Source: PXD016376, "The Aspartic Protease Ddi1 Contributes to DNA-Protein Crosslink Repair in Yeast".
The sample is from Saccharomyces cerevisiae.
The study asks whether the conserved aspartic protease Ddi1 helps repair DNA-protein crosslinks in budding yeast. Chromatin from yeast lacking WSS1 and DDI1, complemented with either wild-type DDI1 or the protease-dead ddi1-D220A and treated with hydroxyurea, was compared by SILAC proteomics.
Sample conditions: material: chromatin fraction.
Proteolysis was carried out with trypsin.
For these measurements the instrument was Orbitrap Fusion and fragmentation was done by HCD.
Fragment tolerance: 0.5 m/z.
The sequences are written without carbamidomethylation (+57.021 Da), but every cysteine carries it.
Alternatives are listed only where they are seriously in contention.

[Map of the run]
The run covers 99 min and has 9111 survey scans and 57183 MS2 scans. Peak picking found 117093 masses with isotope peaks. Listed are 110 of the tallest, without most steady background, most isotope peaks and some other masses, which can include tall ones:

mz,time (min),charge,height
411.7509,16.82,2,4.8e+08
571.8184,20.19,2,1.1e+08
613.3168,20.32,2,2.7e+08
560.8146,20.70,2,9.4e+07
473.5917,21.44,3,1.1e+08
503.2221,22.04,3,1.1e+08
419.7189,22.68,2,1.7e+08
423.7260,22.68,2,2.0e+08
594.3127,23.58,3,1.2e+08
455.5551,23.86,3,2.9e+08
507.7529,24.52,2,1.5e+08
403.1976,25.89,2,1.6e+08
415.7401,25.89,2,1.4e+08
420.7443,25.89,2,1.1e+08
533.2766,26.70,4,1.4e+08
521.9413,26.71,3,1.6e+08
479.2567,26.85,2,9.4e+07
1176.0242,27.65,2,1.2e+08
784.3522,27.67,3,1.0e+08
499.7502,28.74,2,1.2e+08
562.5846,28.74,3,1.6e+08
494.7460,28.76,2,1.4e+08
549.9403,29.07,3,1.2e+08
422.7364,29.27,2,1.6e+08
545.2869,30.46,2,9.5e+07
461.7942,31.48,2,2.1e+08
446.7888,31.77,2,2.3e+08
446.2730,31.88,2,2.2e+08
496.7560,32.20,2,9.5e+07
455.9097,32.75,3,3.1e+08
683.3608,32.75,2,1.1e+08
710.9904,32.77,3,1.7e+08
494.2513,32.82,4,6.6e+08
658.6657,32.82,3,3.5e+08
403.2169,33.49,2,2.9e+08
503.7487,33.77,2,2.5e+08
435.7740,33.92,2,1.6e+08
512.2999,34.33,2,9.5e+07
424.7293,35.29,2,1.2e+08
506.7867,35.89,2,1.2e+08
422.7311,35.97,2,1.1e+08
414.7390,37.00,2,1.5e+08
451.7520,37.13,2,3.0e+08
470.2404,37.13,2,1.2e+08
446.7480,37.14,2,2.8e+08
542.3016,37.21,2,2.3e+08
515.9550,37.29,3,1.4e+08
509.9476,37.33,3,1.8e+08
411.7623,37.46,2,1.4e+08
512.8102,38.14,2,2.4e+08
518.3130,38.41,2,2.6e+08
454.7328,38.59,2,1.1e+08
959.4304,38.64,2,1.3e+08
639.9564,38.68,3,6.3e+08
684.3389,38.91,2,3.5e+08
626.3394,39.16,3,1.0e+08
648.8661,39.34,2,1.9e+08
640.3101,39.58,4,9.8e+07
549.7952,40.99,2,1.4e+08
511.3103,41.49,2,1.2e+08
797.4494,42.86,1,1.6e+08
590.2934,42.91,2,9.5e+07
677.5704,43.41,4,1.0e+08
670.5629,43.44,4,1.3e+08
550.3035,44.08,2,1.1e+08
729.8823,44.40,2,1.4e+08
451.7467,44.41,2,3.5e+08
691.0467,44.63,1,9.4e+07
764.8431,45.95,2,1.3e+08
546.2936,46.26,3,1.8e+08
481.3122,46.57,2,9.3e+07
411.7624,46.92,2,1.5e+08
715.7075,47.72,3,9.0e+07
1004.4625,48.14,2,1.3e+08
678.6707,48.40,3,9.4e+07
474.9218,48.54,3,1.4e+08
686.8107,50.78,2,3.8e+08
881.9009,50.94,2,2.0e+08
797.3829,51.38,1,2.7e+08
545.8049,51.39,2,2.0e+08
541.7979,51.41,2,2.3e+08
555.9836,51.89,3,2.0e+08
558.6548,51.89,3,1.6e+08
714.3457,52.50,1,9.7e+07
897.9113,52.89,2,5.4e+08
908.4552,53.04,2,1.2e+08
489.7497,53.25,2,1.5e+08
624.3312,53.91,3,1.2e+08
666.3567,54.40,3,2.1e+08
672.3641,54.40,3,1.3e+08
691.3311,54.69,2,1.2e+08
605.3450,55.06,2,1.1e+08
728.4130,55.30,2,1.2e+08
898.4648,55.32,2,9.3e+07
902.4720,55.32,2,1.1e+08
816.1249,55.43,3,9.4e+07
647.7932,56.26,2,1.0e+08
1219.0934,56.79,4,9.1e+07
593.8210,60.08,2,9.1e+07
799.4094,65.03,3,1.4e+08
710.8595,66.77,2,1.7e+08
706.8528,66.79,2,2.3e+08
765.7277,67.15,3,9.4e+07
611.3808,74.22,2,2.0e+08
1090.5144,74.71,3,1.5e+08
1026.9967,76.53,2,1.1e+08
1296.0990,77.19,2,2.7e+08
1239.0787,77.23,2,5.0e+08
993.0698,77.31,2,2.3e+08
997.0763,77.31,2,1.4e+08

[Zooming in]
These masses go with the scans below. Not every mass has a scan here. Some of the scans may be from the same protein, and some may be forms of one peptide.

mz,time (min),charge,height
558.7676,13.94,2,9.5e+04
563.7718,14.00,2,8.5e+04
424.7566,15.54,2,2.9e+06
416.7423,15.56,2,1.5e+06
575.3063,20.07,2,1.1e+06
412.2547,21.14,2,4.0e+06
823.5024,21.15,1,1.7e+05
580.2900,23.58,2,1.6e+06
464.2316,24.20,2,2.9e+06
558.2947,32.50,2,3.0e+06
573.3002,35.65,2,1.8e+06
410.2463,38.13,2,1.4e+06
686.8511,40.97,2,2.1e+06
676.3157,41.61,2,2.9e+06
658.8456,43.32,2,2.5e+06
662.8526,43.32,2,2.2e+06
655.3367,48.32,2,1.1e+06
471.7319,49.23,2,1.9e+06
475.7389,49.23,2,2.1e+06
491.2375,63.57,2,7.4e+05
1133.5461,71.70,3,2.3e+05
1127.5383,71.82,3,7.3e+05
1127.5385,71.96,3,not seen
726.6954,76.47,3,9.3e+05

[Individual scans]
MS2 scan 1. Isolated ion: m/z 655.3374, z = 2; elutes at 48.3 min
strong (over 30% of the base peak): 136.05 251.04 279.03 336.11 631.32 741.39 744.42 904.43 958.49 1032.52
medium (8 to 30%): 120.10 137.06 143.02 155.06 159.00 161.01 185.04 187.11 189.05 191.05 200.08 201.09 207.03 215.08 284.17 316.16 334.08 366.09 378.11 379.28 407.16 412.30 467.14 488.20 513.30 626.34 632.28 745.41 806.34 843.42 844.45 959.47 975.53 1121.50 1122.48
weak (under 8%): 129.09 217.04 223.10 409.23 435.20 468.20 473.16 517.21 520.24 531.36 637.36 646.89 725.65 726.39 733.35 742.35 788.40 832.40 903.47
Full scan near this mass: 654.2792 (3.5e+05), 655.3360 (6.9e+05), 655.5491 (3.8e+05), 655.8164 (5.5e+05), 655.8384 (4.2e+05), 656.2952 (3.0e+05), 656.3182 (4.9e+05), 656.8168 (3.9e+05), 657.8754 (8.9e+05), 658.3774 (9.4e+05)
Ranked matches: {"TSYDVLPVSYR(+10)": 0.99}
Source protein: 5'-AMP-activated protein kinase subunit gamma (SNF4, P12904)
Assigned peaks: 136.05 [imm Y], 161.01 [a2], 185.04 [y1], 189.05 [b2], 316.16 [y5++], 334.08 [b3-H2O], 435.20 [y3], 467.14 [b4], 468.20 [b4 M+1], 517.21 [y4-NH3], 631.32 [y5], 632.28 [y5 M+1], 726.39 [y6-H2O], 744.42 [y6], 745.41 [y6 M+1], 843.42 [y7], 958.49 [y8], 959.47 [y8 M+1], 1121.50 [y9], 1122.48 [y9 M+1]

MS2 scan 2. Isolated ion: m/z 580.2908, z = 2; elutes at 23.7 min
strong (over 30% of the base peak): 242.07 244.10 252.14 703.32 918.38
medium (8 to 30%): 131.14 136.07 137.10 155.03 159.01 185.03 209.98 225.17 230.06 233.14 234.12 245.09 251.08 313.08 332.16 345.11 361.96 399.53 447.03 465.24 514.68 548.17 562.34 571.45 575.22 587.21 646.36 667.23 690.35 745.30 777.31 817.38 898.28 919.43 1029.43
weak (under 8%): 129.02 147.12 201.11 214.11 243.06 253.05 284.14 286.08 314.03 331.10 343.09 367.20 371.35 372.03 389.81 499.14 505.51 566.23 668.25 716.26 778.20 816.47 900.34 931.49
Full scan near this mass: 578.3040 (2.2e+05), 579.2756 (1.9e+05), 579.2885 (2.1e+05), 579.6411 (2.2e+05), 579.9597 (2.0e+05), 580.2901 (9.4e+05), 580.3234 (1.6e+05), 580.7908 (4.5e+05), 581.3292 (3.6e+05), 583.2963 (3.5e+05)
Ranked matches: {"IQTTEGYDPK(+8)": 0.99}
Source protein: DNA-directed RNA polymerase II subunit RPB11 (RPB11, P38902)
Assigned peaks: 136.07 [imm Y], 155.03 [y1], 214.11 [a2], 225.17 [b2-NH3], 234.12 [y2-H2O], 242.07 [b2], 252.14 [y2], 343.09 [b3], 367.20 [y3], 571.45 [p-H2O++], 587.21 [y5], 716.26 [y6], 817.38 [y7], 900.34 [y8-H2O], 918.38 [y8], 919.43 [y8 M+1], 1029.43 [y9-NH3]

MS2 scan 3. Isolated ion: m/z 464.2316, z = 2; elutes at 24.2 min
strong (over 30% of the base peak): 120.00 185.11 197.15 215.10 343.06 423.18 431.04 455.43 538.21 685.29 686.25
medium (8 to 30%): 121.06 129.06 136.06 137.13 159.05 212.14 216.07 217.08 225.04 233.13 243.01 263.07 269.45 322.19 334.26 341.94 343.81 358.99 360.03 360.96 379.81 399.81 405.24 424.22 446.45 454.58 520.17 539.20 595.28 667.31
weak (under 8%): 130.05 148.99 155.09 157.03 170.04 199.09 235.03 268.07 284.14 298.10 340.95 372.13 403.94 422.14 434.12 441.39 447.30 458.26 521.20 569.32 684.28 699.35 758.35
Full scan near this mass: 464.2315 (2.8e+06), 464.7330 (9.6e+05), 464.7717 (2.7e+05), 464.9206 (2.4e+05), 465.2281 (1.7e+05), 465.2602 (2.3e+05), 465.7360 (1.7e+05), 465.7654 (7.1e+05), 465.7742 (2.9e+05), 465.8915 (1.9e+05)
Ranked matches: {"ELFDTHR(+10)": 0.99}
Source protein: Putative proline--tRNA ligase YHR020W (YHR020W, P38708)
Assigned peaks: 120.00 [imm F], 185.11 [y1], 215.10 [a2], 225.04 [b2-H2O], 243.01 [b2], 322.19 [y2], 343.06 [y5++], 372.13 [b3-H2O], 399.81 [y6++], 423.18 [y3], 424.22 [y3 M+1], 455.43 [p-H2O++], 520.17 [y4-H2O], 538.21 [y4], 539.20 [y4 M+1], 667.31 [y5-H2O], 685.29 [y5], 686.25 [y5 M+1]

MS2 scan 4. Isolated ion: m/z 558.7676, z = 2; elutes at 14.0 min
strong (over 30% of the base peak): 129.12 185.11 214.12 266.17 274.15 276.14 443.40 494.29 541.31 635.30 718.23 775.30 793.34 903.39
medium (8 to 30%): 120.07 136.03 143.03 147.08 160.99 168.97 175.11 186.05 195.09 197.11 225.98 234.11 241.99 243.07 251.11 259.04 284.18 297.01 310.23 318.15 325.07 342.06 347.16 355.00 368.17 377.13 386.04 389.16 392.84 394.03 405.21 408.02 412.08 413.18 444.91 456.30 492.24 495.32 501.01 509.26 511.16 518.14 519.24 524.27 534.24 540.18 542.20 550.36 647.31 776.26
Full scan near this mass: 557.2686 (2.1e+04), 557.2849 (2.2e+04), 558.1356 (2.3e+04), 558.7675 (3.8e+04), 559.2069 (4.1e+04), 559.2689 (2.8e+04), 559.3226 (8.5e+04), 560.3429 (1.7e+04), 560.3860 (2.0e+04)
Ranked matches: {"VNQGAEEDVR": 0.99}
Source protein: Phospho-2-dehydro-3-deoxyheptonate aldolase, tyrosine-inhibited (ARO4, P32449)
Assigned peaks: 175.11 [y1], 197.11 [b2-NH3], 214.12 [b2], 274.15 [y2], 325.07 [b3-NH3], 342.06 [b3], 389.16 [y3], 509.26 [y9++], 518.14 [y4], 647.31 [y5], 718.23 [y6], 775.30 [y7], 776.26 [y7 M+1], 903.39 [y8]

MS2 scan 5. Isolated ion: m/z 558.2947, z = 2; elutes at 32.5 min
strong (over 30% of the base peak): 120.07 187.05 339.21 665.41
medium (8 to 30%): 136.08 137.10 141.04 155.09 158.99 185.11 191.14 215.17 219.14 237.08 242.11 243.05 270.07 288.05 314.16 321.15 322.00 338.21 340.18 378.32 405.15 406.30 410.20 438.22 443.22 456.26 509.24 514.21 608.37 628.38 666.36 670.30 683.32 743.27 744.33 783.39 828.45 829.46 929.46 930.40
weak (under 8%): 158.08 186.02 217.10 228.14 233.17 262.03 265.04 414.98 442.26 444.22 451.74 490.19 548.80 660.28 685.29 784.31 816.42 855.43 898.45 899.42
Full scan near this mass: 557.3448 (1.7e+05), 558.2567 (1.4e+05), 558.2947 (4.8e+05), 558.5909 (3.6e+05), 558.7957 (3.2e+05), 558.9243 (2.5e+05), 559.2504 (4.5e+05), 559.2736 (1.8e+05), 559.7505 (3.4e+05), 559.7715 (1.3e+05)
Ranked matches: {"GETYGVAVPSK(+8)": 0.99}
Source protein: Probable family 17 glucosidase SCW4 (SCW4, P53334)
Assigned peaks: 136.08 [imm Y], 155.09 [y1], 158.99 [a2], 187.05 [b2], 242.11 [y2], 270.07 [b3-H2O], 288.05 [b3], 321.15 [y3-H2O], 339.21 [y3], 438.22 [y4], 490.19 [b5-H2O], 509.24 [y5], 608.37 [y6], 660.28 [b7-H2O], 665.41 [y7], 666.36 [y7 M+1], 828.45 [y8], 829.46 [y8 M+1], 929.46 [y9]

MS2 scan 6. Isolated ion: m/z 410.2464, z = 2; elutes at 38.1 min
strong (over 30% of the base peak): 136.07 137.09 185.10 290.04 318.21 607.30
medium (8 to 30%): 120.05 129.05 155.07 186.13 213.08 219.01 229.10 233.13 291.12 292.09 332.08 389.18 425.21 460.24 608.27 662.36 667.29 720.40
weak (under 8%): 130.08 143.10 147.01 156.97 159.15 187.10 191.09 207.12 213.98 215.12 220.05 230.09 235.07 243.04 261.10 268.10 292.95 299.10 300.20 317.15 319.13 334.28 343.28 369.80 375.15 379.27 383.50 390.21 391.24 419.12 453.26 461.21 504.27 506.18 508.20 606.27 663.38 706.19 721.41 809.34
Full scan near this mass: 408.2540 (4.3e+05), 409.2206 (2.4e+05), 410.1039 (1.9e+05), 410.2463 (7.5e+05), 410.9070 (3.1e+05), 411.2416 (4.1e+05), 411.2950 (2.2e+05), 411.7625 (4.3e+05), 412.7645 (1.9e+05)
Ranked matches: {"VLFAAYK(+8)": 0.99}
Source protein: DNA-directed RNA polymerase II subunit RPB11 (RPB11, P38902)
Assigned peaks: 120.05 [imm F], 136.07 [imm Y], 155.07 [y1], 185.10 [a2], 213.08 [b2], 300.20 [y2-H2O], 318.21 [y2], 332.08 [a3], 389.18 [y3], 390.21 [y3 M+1], 460.24 [y4], 461.21 [y4 M+1], 607.30 [y5], 608.27 [y5 M+1], 720.40 [y6], 721.41 [y6 M+1]

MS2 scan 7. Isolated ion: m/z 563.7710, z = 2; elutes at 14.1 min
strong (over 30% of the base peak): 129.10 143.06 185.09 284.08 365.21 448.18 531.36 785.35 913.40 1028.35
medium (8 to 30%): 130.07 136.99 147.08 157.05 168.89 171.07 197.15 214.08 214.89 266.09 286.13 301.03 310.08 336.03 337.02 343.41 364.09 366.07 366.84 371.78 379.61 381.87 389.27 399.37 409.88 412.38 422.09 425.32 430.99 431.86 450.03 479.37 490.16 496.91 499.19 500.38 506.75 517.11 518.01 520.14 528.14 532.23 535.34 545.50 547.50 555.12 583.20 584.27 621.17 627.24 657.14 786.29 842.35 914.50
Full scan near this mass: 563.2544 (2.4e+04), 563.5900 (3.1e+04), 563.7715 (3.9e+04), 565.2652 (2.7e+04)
Compared with scan 4, this peptide measures about 10.01 Da heavier. The peaks in common include scan 4's b2. Shifted by that mass: scan 4's y1 to 185.09, y2 to 284.08, y4 to 528.14, y5 to 657.14, y7 to 785.35.
Ranked matches: {"VNQGAEEDVR(+10)": 0.99}
Source protein: Phospho-2-dehydro-3-deoxyheptonate aldolase, tyrosine-inhibited (ARO4, P32449)
Assigned peaks: 185.09 [y1], 197.15 [b2-NH3], 214.08 [b2], 284.08 [y2], 448.18 [y8-H2O++], 528.14 [y4], 657.14 [y5], 785.35 [y7], 786.29 [y7 M+1], 913.40 [y8], 914.50 [y8 M+1]

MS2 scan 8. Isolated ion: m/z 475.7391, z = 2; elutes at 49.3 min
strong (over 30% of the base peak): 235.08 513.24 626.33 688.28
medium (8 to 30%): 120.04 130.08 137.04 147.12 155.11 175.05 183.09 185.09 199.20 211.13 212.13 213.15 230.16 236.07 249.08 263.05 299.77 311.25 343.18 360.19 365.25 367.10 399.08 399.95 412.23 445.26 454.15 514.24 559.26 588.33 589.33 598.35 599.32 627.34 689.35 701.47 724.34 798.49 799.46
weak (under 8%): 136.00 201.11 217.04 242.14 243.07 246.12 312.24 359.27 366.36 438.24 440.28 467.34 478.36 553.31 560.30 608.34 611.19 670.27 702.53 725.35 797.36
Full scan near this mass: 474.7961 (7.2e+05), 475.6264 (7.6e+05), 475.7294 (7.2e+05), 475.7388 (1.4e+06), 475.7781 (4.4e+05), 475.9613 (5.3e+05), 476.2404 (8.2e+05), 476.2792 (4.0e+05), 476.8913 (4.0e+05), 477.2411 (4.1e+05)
Ranked matches: {"DFEFTVGK(+8)": 0.99}
Source protein: Fatty acid elongase 1 (ELO1, P39540)
Assigned peaks: 120.04 [imm F], 137.04 [y1-H2O], 155.11 [y1], 212.13 [y2], 235.08 [a2], 263.05 [b2], 311.25 [y3], 412.23 [y4], 559.26 [y5], 560.30 [y5 M+1], 670.27 [y6-H2O], 688.28 [y6], 689.35 [y6 M+1]

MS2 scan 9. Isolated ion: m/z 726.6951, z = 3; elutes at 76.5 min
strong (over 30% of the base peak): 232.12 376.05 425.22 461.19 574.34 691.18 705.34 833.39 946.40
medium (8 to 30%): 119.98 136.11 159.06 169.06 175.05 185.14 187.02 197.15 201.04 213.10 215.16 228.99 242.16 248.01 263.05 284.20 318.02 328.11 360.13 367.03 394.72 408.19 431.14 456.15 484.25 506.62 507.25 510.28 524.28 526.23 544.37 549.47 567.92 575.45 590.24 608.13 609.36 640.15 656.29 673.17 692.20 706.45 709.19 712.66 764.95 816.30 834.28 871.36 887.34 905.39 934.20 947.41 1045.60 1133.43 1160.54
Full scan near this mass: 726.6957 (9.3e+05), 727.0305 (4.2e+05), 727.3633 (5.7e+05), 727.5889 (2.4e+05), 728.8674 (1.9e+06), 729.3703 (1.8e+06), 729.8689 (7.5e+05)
Ranked matches: {"SCQMTTPVIDVIQMLTQGR": 0.99}
Source protein: 5'-AMP-activated protein kinase subunit gamma (SNF4, P12904)
Assigned peaks: 175.05 [y1], 232.12 [y2], 248.01 [b2], 360.13 [y3], 376.05 [b3], 461.19 [y4], 507.25 [b4], 574.34 [y5], 575.45 [y5 M+1], 590.24 [b5-H2O], 608.13 [b5], 691.18 [b6-H2O], 705.34 [y6], 706.45 [y6 M+1], 709.19 [b6], 816.30 [y7-NH3], 833.39 [y7], 834.28 [y7 M+1], 887.34 [b8-H2O], 905.39 [b8], 946.40 [y8], 947.41 [y8 M+1], 1045.60 [y9], 1133.43 [b10], 1160.54 [y10]

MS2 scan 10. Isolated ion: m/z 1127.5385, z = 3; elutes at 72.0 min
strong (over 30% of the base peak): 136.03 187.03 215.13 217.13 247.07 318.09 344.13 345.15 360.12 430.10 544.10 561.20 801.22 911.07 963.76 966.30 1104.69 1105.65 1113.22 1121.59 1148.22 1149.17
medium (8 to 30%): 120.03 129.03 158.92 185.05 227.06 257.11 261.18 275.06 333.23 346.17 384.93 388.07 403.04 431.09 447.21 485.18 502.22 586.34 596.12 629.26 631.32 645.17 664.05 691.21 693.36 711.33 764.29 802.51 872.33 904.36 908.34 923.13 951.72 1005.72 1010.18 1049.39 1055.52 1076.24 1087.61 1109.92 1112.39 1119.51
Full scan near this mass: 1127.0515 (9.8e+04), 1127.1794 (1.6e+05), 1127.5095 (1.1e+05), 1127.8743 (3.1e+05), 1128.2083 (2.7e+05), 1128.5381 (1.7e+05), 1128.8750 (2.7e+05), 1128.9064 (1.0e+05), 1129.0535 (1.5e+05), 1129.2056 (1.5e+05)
Ranked matches: {"GEMLDYYDVSGCYILRPPSYAIWENIQK": 0.90}
Source protein: Putative proline--tRNA ligase YHR020W (YHR020W, P38708)
Assigned peaks: 129.03 [y1-H2O], 136.03 [imm Y], 187.03 [b2], 257.11 [y2-H2O], 275.06 [y2], 318.09 [b3], 388.07 [y3], 502.22 [y4], 631.32 [y5], 691.21 [b6-H2O], 872.33 [b7], 1076.24 [y17++], 1104.69 [y18++], 1121.59 [p-H2O+++], 1148.22 [y19++]

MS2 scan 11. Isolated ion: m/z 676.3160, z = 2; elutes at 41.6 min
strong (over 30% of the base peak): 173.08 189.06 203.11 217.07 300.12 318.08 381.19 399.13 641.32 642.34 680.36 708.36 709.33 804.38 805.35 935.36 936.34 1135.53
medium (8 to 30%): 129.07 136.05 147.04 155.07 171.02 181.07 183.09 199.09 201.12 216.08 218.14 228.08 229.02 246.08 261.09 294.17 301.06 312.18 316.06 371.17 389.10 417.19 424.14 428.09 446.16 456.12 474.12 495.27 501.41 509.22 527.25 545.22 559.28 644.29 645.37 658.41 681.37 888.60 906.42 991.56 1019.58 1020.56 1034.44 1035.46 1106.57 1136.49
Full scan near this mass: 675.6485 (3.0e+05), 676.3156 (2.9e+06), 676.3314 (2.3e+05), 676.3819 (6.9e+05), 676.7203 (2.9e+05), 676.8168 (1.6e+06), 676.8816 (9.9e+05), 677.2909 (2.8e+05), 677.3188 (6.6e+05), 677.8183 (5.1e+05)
Ranked matches: {"SETVMYPYYAK": 0.99}
Source protein: Putative proline--tRNA ligase YHR020W (YHR020W, P38708)
Assigned peaks: 129.07 [y1-H2O], 136.05 [imm Y], 147.04 [y1], 189.06 [a2], 199.09 [b2-H2O], 201.12 [y2-NH3], 217.07 [b2], 218.14 [y2], 300.12 [b3-H2O], 318.08 [b3], 381.19 [y3], 389.10 [a4], 399.13 [b4-H2O], 417.19 [b4], 527.25 [y4-NH3], 641.32 [y5], 642.34 [y5 M+1], 804.38 [y6], 805.35 [y6 M+1], 935.36 [y7], 936.34 [y7 M+1], 1034.44 [y8], 1035.46 [y8 M+1], 1135.53 [y9], 1136.49 [y9 M+1]

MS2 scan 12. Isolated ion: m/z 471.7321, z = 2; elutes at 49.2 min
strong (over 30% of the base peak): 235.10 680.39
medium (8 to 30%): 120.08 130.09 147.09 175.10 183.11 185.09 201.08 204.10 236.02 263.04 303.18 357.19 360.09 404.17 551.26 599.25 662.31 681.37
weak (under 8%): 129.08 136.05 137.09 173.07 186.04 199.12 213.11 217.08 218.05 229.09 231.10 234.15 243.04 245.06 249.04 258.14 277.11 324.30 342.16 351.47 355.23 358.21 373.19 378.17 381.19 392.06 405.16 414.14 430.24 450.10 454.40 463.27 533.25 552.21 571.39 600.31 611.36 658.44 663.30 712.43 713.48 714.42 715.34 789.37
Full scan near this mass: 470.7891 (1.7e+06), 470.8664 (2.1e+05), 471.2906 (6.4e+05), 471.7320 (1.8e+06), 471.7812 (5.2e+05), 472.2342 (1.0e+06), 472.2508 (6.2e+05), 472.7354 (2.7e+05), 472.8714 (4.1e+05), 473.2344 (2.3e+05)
Against scan 8, the neutral mass is about 8.01 Da lighter. The peaks in common include that scan's b2. Shifted by that mass: scan 8's y1 to 147.09, y2 to 204.10, y3 to 303.18, y4 to 404.17, y5 to 551.26.
Ranked matches: {"DFEFTVGK": 0.99}
Source protein: Fatty acid elongase 1 (ELO1, P39540)
Assigned peaks: 120.08 [imm F], 129.08 [y1-H2O], 130.09 [y1-NH3], 147.09 [y1], 204.10 [y2], 235.10 [a2], 245.06 [b2-H2O], 263.04 [b2], 303.18 [y3], 392.06 [b3], 404.17 [y4], 405.16 [y4 M+1], 533.25 [y5-H2O], 551.26 [y5], 552.21 [y5 M+1], 662.31 [y6-H2O], 680.39 [y6], 681.37 [y6 M+1]

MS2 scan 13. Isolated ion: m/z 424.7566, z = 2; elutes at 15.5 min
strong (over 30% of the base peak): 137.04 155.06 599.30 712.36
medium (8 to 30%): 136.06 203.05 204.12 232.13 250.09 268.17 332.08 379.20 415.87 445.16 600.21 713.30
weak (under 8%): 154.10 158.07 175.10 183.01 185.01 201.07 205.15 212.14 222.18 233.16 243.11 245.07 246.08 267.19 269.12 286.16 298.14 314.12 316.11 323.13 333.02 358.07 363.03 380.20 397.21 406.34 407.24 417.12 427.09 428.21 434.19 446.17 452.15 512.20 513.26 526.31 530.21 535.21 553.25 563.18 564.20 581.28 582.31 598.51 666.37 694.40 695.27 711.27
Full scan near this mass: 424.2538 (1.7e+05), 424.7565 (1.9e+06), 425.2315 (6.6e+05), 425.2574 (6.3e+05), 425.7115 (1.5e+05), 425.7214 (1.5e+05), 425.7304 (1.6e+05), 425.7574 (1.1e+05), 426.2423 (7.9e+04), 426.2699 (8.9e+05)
Ranked matches: {"K(+8)LSDELK(+8)": 0.99}
Source protein: Phospho-2-dehydro-3-deoxyheptonate aldolase, tyrosine-inhibited (ARO4, P32449)
Assigned peaks: 137.04 [y1-H2O], 155.06 [y1], 222.18 [a2], 232.13 [b2-H2O], 250.09 [b2], 268.17 [y2], 379.20 [y3-H2O], 397.21 [y3], 415.87 [p-H2O++], 434.19 [b4-H2O], 452.15 [b4], 512.20 [y4], 563.18 [b5-H2O], 599.30 [y5], 600.21 [y5 M+1], 712.36 [y6]

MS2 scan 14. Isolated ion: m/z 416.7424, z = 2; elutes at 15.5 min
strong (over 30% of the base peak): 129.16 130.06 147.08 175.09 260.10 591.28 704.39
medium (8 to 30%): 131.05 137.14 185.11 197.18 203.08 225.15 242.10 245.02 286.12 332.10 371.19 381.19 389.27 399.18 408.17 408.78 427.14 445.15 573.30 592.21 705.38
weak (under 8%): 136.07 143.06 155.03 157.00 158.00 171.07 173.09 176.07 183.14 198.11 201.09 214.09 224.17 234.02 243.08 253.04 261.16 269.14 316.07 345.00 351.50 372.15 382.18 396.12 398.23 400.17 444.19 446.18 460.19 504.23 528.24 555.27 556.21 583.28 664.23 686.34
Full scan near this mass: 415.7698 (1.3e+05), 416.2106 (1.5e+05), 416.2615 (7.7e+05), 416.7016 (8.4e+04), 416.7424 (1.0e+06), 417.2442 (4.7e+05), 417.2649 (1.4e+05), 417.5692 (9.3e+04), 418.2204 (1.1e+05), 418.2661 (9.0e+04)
Ranked matches: {"KLSDELK": 0.99}
Source protein: Phospho-2-dehydro-3-deoxyheptonate aldolase, tyrosine-inhibited (ARO4, P32449)
Assigned peaks: 129.16 [y1-H2O], 147.08 [y1], 224.17 [b2-H2O], 225.15 [b2-NH3], 242.10 [b2], 260.10 [y2], 371.19 [y3-H2O], 389.27 [y3], 427.14 [b4-NH3], 444.19 [b4], 504.23 [y4], 555.27 [b5-H2O], 556.21 [b5-NH3], 573.30 [b5], 591.28 [y5], 592.21 [y5 M+1], 704.39 [y6], 705.38 [y6 M+1]

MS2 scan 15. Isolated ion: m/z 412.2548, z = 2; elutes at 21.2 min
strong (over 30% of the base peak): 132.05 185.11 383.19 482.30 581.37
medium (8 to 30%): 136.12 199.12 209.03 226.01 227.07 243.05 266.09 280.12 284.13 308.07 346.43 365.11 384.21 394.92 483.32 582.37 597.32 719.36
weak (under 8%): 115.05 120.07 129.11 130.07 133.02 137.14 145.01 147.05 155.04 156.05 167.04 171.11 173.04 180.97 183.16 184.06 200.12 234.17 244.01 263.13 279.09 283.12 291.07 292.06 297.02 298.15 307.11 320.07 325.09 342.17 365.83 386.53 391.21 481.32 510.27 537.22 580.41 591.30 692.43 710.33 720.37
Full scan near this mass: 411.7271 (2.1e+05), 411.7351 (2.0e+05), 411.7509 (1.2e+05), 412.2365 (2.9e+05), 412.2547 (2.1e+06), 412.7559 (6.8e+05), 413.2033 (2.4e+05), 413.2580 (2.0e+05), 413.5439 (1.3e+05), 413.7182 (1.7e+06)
Ranked matches: {"NQVVVVR(+10)": 0.99}
Source protein: Putative proline--tRNA ligase YHR020W (YHR020W, P38708)
Assigned peaks: 167.04 [y1-H2O], 185.11 [y1], 226.01 [b2-NH3], 243.05 [b2], 266.09 [y2-H2O], 284.13 [y2], 325.09 [b3-NH3], 342.17 [b3], 383.19 [y3], 384.21 [y3 M+1], 482.30 [y4], 483.32 [y4 M+1], 581.37 [y5], 582.37 [y5 M+1], 692.43 [y6-NH3]

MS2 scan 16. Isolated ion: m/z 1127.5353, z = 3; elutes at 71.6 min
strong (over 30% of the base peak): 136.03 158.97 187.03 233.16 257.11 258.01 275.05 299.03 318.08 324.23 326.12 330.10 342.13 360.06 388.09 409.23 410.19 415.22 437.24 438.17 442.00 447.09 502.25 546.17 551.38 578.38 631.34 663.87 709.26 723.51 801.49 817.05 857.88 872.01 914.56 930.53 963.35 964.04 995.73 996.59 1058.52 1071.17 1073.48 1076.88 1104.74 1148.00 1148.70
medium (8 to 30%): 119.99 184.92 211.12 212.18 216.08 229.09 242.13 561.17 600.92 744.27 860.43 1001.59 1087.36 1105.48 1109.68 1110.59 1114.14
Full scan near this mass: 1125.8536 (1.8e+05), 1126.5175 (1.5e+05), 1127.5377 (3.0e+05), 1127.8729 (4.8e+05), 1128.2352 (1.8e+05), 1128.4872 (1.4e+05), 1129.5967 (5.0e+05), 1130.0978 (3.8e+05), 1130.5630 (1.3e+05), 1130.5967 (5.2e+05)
The same precursor as scan 10 and at about the same time. Recurring here: scan 10's b2, b3, y2, y3, y4, y5, y18++ and y19++.
Ranked matches: {"GEMLDYYDVSGCYILRPPSYAIWENIQK": 0.99}
Source protein: Putative proline--tRNA ligase YHR020W (YHR020W, P38708)
Assigned peaks: 136.03 [imm Y], 158.97 [imm W], 187.03 [b2], 216.08 [b4++], 257.11 [y2-H2O], 275.05 [y2], 318.08 [b3], 388.09 [y3], 502.25 [y4], 546.17 [b5], 631.34 [y5], 709.26 [b6], 723.51 [y12++], 857.88 [y14++], 914.56 [y15++], 930.53 [y7], 1001.59 [y8], 1104.74 [y18++], 1148.00 [y19++]

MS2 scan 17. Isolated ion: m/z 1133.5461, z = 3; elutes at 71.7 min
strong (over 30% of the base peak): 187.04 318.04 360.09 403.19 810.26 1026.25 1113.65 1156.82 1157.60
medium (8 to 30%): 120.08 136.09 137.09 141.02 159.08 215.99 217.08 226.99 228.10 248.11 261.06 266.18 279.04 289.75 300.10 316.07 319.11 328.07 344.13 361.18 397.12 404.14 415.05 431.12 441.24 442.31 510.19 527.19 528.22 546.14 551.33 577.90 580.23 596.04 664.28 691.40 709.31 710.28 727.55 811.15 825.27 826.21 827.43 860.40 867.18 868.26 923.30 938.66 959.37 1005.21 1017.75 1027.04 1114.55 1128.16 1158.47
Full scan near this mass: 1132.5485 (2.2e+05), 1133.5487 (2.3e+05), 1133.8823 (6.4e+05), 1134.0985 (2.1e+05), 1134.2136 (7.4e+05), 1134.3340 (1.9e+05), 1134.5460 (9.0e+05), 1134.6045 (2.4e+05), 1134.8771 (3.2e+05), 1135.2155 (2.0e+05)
Relative to scan 10, the neutral mass is about 18.02 Da heavier. The peaks in common include that scan's b2 and b3. Moved by the same mass, divided by the ion's charge: that scan's y18++ to 1113.65, y19++ to 1156.82.
Ranked matches: {"GEMLDYYDVSGCYILR(+10)PPSYAIWENIQK(+8)": 0.99}
Source protein: Putative proline--tRNA ligase YHR020W (YHR020W, P38708)
Assigned peaks: 136.09 [imm Y], 159.08 [imm W], 187.04 [b2], 266.18 [y2-NH3], 300.10 [b3-H2O], 318.04 [b3], 403.19 [a4], 431.12 [b4], 510.19 [y4], 528.22 [b5-H2O], 546.14 [b5], 709.31 [b6], 727.55 [y12++], 810.26 [y13++], 825.27 [y6], 867.18 [y14++], 938.66 [y7], 959.37 [a8], 1005.21 [y16++], 1113.65 [y18++], 1156.82 [y19++]

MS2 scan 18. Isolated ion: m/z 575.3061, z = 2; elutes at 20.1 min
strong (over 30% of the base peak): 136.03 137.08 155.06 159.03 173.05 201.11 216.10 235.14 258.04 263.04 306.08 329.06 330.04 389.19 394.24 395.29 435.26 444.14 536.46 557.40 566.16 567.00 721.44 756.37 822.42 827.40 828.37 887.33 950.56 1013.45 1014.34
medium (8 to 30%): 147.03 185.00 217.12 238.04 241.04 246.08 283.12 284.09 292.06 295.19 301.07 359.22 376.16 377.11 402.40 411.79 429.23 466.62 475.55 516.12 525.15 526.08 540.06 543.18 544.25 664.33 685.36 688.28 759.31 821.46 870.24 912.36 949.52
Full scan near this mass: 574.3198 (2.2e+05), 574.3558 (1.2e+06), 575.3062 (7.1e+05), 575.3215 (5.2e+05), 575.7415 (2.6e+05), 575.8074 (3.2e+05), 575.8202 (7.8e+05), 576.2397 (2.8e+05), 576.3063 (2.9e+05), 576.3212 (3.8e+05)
Ranked matches: {"K(+8)WAAAAVCEK(+8)": 0.99}
Source protein: Large ribosomal subunit protein eL14A (RPL14A, P36105)
Assigned peaks: 137.08 [y1-H2O], 155.06 [y1], 159.03 [imm W], 284.09 [y2], 295.19 [a2], 376.16 [b3-H2O], 394.24 [b3], 444.14 [y3], 525.15 [y4-H2O], 543.18 [y4], 566.16 [p-H2O++], 685.36 [y6], 756.37 [y7], 827.40 [y8], 828.37 [y8 M+1], 1013.45 [y9], 1014.34 [y9 M+1]

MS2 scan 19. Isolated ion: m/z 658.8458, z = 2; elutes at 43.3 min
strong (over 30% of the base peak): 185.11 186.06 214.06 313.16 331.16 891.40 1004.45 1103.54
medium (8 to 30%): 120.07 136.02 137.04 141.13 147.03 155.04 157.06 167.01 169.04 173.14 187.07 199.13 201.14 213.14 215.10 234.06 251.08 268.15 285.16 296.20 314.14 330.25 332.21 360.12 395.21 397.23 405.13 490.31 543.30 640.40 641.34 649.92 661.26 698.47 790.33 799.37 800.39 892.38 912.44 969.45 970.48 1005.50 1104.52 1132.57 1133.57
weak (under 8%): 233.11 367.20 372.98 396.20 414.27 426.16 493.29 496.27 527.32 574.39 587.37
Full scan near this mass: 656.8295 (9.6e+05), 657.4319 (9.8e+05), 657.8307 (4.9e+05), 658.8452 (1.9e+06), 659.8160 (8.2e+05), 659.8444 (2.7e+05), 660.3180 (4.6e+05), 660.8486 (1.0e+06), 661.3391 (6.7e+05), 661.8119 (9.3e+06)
Ranked matches: {"NVVITESGWPSK": 0.99}
Source protein: Probable family 17 glucosidase SCW4 (SCW4, P53334)
Assigned peaks: 147.03 [y1], 186.06 [a2], 214.06 [b2], 234.06 [y2], 285.16 [a3], 296.20 [b3-NH3], 313.16 [b3], 331.16 [y3], 426.16 [b4], 527.32 [b5], 574.39 [y5], 649.92 [p-H2O++], 661.26 [y6], 790.33 [y7], 891.40 [y8], 892.38 [y8 M+1], 969.45 [b9-NH3], 970.48 [b9-NH3 M+1], 1004.45 [y9], 1005.50 [y9 M+1], 1103.54 [y10], 1104.52 [y10 M+1]

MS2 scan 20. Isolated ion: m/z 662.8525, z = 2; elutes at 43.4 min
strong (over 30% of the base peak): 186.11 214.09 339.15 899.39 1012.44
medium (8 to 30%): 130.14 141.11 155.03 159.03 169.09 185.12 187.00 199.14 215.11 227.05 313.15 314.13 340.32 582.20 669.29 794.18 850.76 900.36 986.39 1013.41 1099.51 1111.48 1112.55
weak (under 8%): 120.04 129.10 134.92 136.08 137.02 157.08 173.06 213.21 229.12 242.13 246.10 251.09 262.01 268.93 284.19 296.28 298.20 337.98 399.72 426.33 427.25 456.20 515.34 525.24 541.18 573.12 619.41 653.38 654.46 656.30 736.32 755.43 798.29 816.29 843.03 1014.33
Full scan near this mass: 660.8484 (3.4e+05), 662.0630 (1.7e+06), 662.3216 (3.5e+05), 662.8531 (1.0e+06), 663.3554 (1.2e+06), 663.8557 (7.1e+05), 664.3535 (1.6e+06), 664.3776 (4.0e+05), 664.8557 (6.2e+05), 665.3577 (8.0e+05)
Against scan 19, the neutral mass is about 8.01 Da heavier. The peaks in common include scan 19's b2, b3 and b4. Moved by the same mass: scan 19's y1 to 155.03, y2 to 242.13, y3 to 339.15, y5 to 582.20, y6 to 669.29.
Ranked matches: {"NVVITESGWPSK(+8)": 0.99}
Source protein: Probable family 17 glucosidase SCW4 (SCW4, P53334)
Assigned peaks: 155.03 [y1], 159.03 [imm W], 186.11 [a2], 214.09 [b2], 242.13 [y2], 313.15 [b3], 339.15 [y3], 399.72 [y7++], 426.33 [b4], 525.24 [y4], 582.20 [y5], 656.30 [b6], 669.29 [y6], 798.29 [y7], 899.39 [y8], 900.36 [y8 M+1], 986.39 [b9], 1012.44 [y9], 1013.41 [y9 M+1], 1111.48 [y10], 1112.55 [y10 M+1]

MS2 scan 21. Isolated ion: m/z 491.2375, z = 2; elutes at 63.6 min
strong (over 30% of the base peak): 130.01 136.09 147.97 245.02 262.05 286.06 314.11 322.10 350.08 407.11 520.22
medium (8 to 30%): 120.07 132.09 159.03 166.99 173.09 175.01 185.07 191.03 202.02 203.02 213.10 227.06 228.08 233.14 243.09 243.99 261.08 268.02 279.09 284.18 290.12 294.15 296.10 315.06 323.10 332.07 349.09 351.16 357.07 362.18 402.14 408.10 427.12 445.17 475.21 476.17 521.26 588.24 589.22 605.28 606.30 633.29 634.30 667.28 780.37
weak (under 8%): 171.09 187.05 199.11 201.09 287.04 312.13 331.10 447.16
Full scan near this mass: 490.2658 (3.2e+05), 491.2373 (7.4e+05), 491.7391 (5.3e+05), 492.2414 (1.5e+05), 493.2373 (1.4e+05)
Ranked matches: {"YWGILSNE": 0.99}
Source protein: Probable family 17 glucosidase SCW4 (SCW4, P53334)
Assigned peaks: 130.01 [y1-H2O], 147.97 [y1], 159.03 [imm W], 243.99 [y2-H2O], 245.02 [y2-NH3], 262.05 [y2], 322.10 [a2], 331.10 [y3-H2O], 332.07 [b2-H2O or y3-NH3], 349.09 [y3], 350.08 [b2], 351.16 [b2 M+1], 407.11 [b3], 408.10 [b3 M+1], 445.17 [y4-NH3], 520.22 [b4], 521.26 [b4 M+1], 633.29 [b5]

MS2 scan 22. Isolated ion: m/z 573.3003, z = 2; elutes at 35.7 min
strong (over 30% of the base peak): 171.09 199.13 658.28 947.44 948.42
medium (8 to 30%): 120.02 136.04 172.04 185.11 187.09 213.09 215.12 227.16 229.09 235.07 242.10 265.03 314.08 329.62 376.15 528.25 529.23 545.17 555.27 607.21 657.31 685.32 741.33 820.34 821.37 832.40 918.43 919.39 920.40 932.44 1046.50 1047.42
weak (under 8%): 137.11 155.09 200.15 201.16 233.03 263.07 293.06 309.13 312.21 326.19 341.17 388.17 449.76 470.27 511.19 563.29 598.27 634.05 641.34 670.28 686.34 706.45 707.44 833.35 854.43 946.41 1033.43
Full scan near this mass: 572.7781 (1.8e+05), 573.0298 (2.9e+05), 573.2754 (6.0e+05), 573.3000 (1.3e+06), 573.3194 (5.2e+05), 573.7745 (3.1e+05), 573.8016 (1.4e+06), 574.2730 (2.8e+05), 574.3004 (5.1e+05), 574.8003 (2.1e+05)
Ranked matches: {"VVDFSQEVSK(+8)": 0.99}
Source protein: Putative proline--tRNA ligase YHR020W (YHR020W, P38708)
Assigned peaks: 120.02 [imm F], 155.09 [y1], 171.09 [a2], 199.13 [b2], 242.10 [y2], 314.08 [b3], 341.17 [y3], 470.27 [y4], 598.27 [y5], 658.28 [b6-H2O], 685.32 [y6], 686.34 [y6 M+1], 832.40 [y7], 833.35 [y7 M+1], 947.44 [y8], 948.42 [y8 M+1], 1046.50 [y9]

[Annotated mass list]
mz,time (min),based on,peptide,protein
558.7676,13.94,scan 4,VNQGAEEDVR,ARO4
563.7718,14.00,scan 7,VNQGAEEDVR(+10),ARO4
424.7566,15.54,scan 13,K(+8)LSDELK(+8),ARO4
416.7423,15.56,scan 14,KLSDELK,ARO4
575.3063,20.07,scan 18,K(+8)WAAAAVCEK(+8),RPL14A
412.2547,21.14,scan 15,NQVVVVR(+10),YHR020W
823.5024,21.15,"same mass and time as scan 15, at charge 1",NQVVVVR(+10),YHR020W
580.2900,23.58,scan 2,IQTTEGYDPK(+8),RPB11
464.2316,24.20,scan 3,ELFDTHR(+10),YHR020W
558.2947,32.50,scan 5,GETYGVAVPSK(+8),SCW4
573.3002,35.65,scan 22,VVDFSQEVSK(+8),YHR020W
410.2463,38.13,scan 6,VLFAAYK(+8),RPB11
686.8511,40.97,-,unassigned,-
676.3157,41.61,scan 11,SETVMYPYYAK,YHR020W
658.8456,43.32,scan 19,NVVITESGWPSK,SCW4
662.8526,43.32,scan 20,NVVITESGWPSK(+8),SCW4
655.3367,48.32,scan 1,TSYDVLPVSYR(+10),SNF4
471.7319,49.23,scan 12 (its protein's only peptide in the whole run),DFEFTVGK,ELO1 (rests on one peptide)
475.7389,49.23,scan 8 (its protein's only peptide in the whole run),DFEFTVGK(+8),ELO1 (rests on one peptide)
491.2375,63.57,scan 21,YWGILSNE,SCW4
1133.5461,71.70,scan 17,GEMLDYYDVSGCYILR(+10)PPSYAIWENIQK(+8),YHR020W
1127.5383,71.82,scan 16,GEMLDYYDVSGCYILRPPSYAIWENIQK,YHR020W
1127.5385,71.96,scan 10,GEMLDYYDVSGCYILRPPSYAIWENIQK,YHR020W
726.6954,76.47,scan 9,SCQMTTPVIDVIQMLTQGR,SNF4

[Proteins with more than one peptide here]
- Scans 1 and 9: 2 peptides of 5'-AMP-activated protein kinase subunit gamma (SNF4, P12904). These scans cover residues 30-40 and 201-219 of its 322 residues.
- Scans 2 and 6: 2 peptides of DNA-directed RNA polymerase II subunit RPB11 (RPB11, P38902). These scans cover residues 56-62 and 75-84 of its 120 residues.
- Scans 3, 10, 11, 15, 16, 17 and 22: 5 peptides of Putative proline--tRNA ligase YHR020W (YHR020W, P38708). These scans cover residues 141-150, 206-233, 293-303, 549-555 and 590-596 of its 688 residues.
- Scans 4, 7, 13 and 14: 2 peptides of Phospho-2-dehydro-3-deoxyheptonate aldolase, tyrosine-inhibited (ARO4, P32449). These scans cover residues 15-24 and 93-99 of its 370 residues.
- Scans 5, 19, 20 and 21: 3 peptides of Probable family 17 glucosidase SCW4 (SCW4, P53334). These scans cover residues 318-340 and 379-386 of its 386 residues.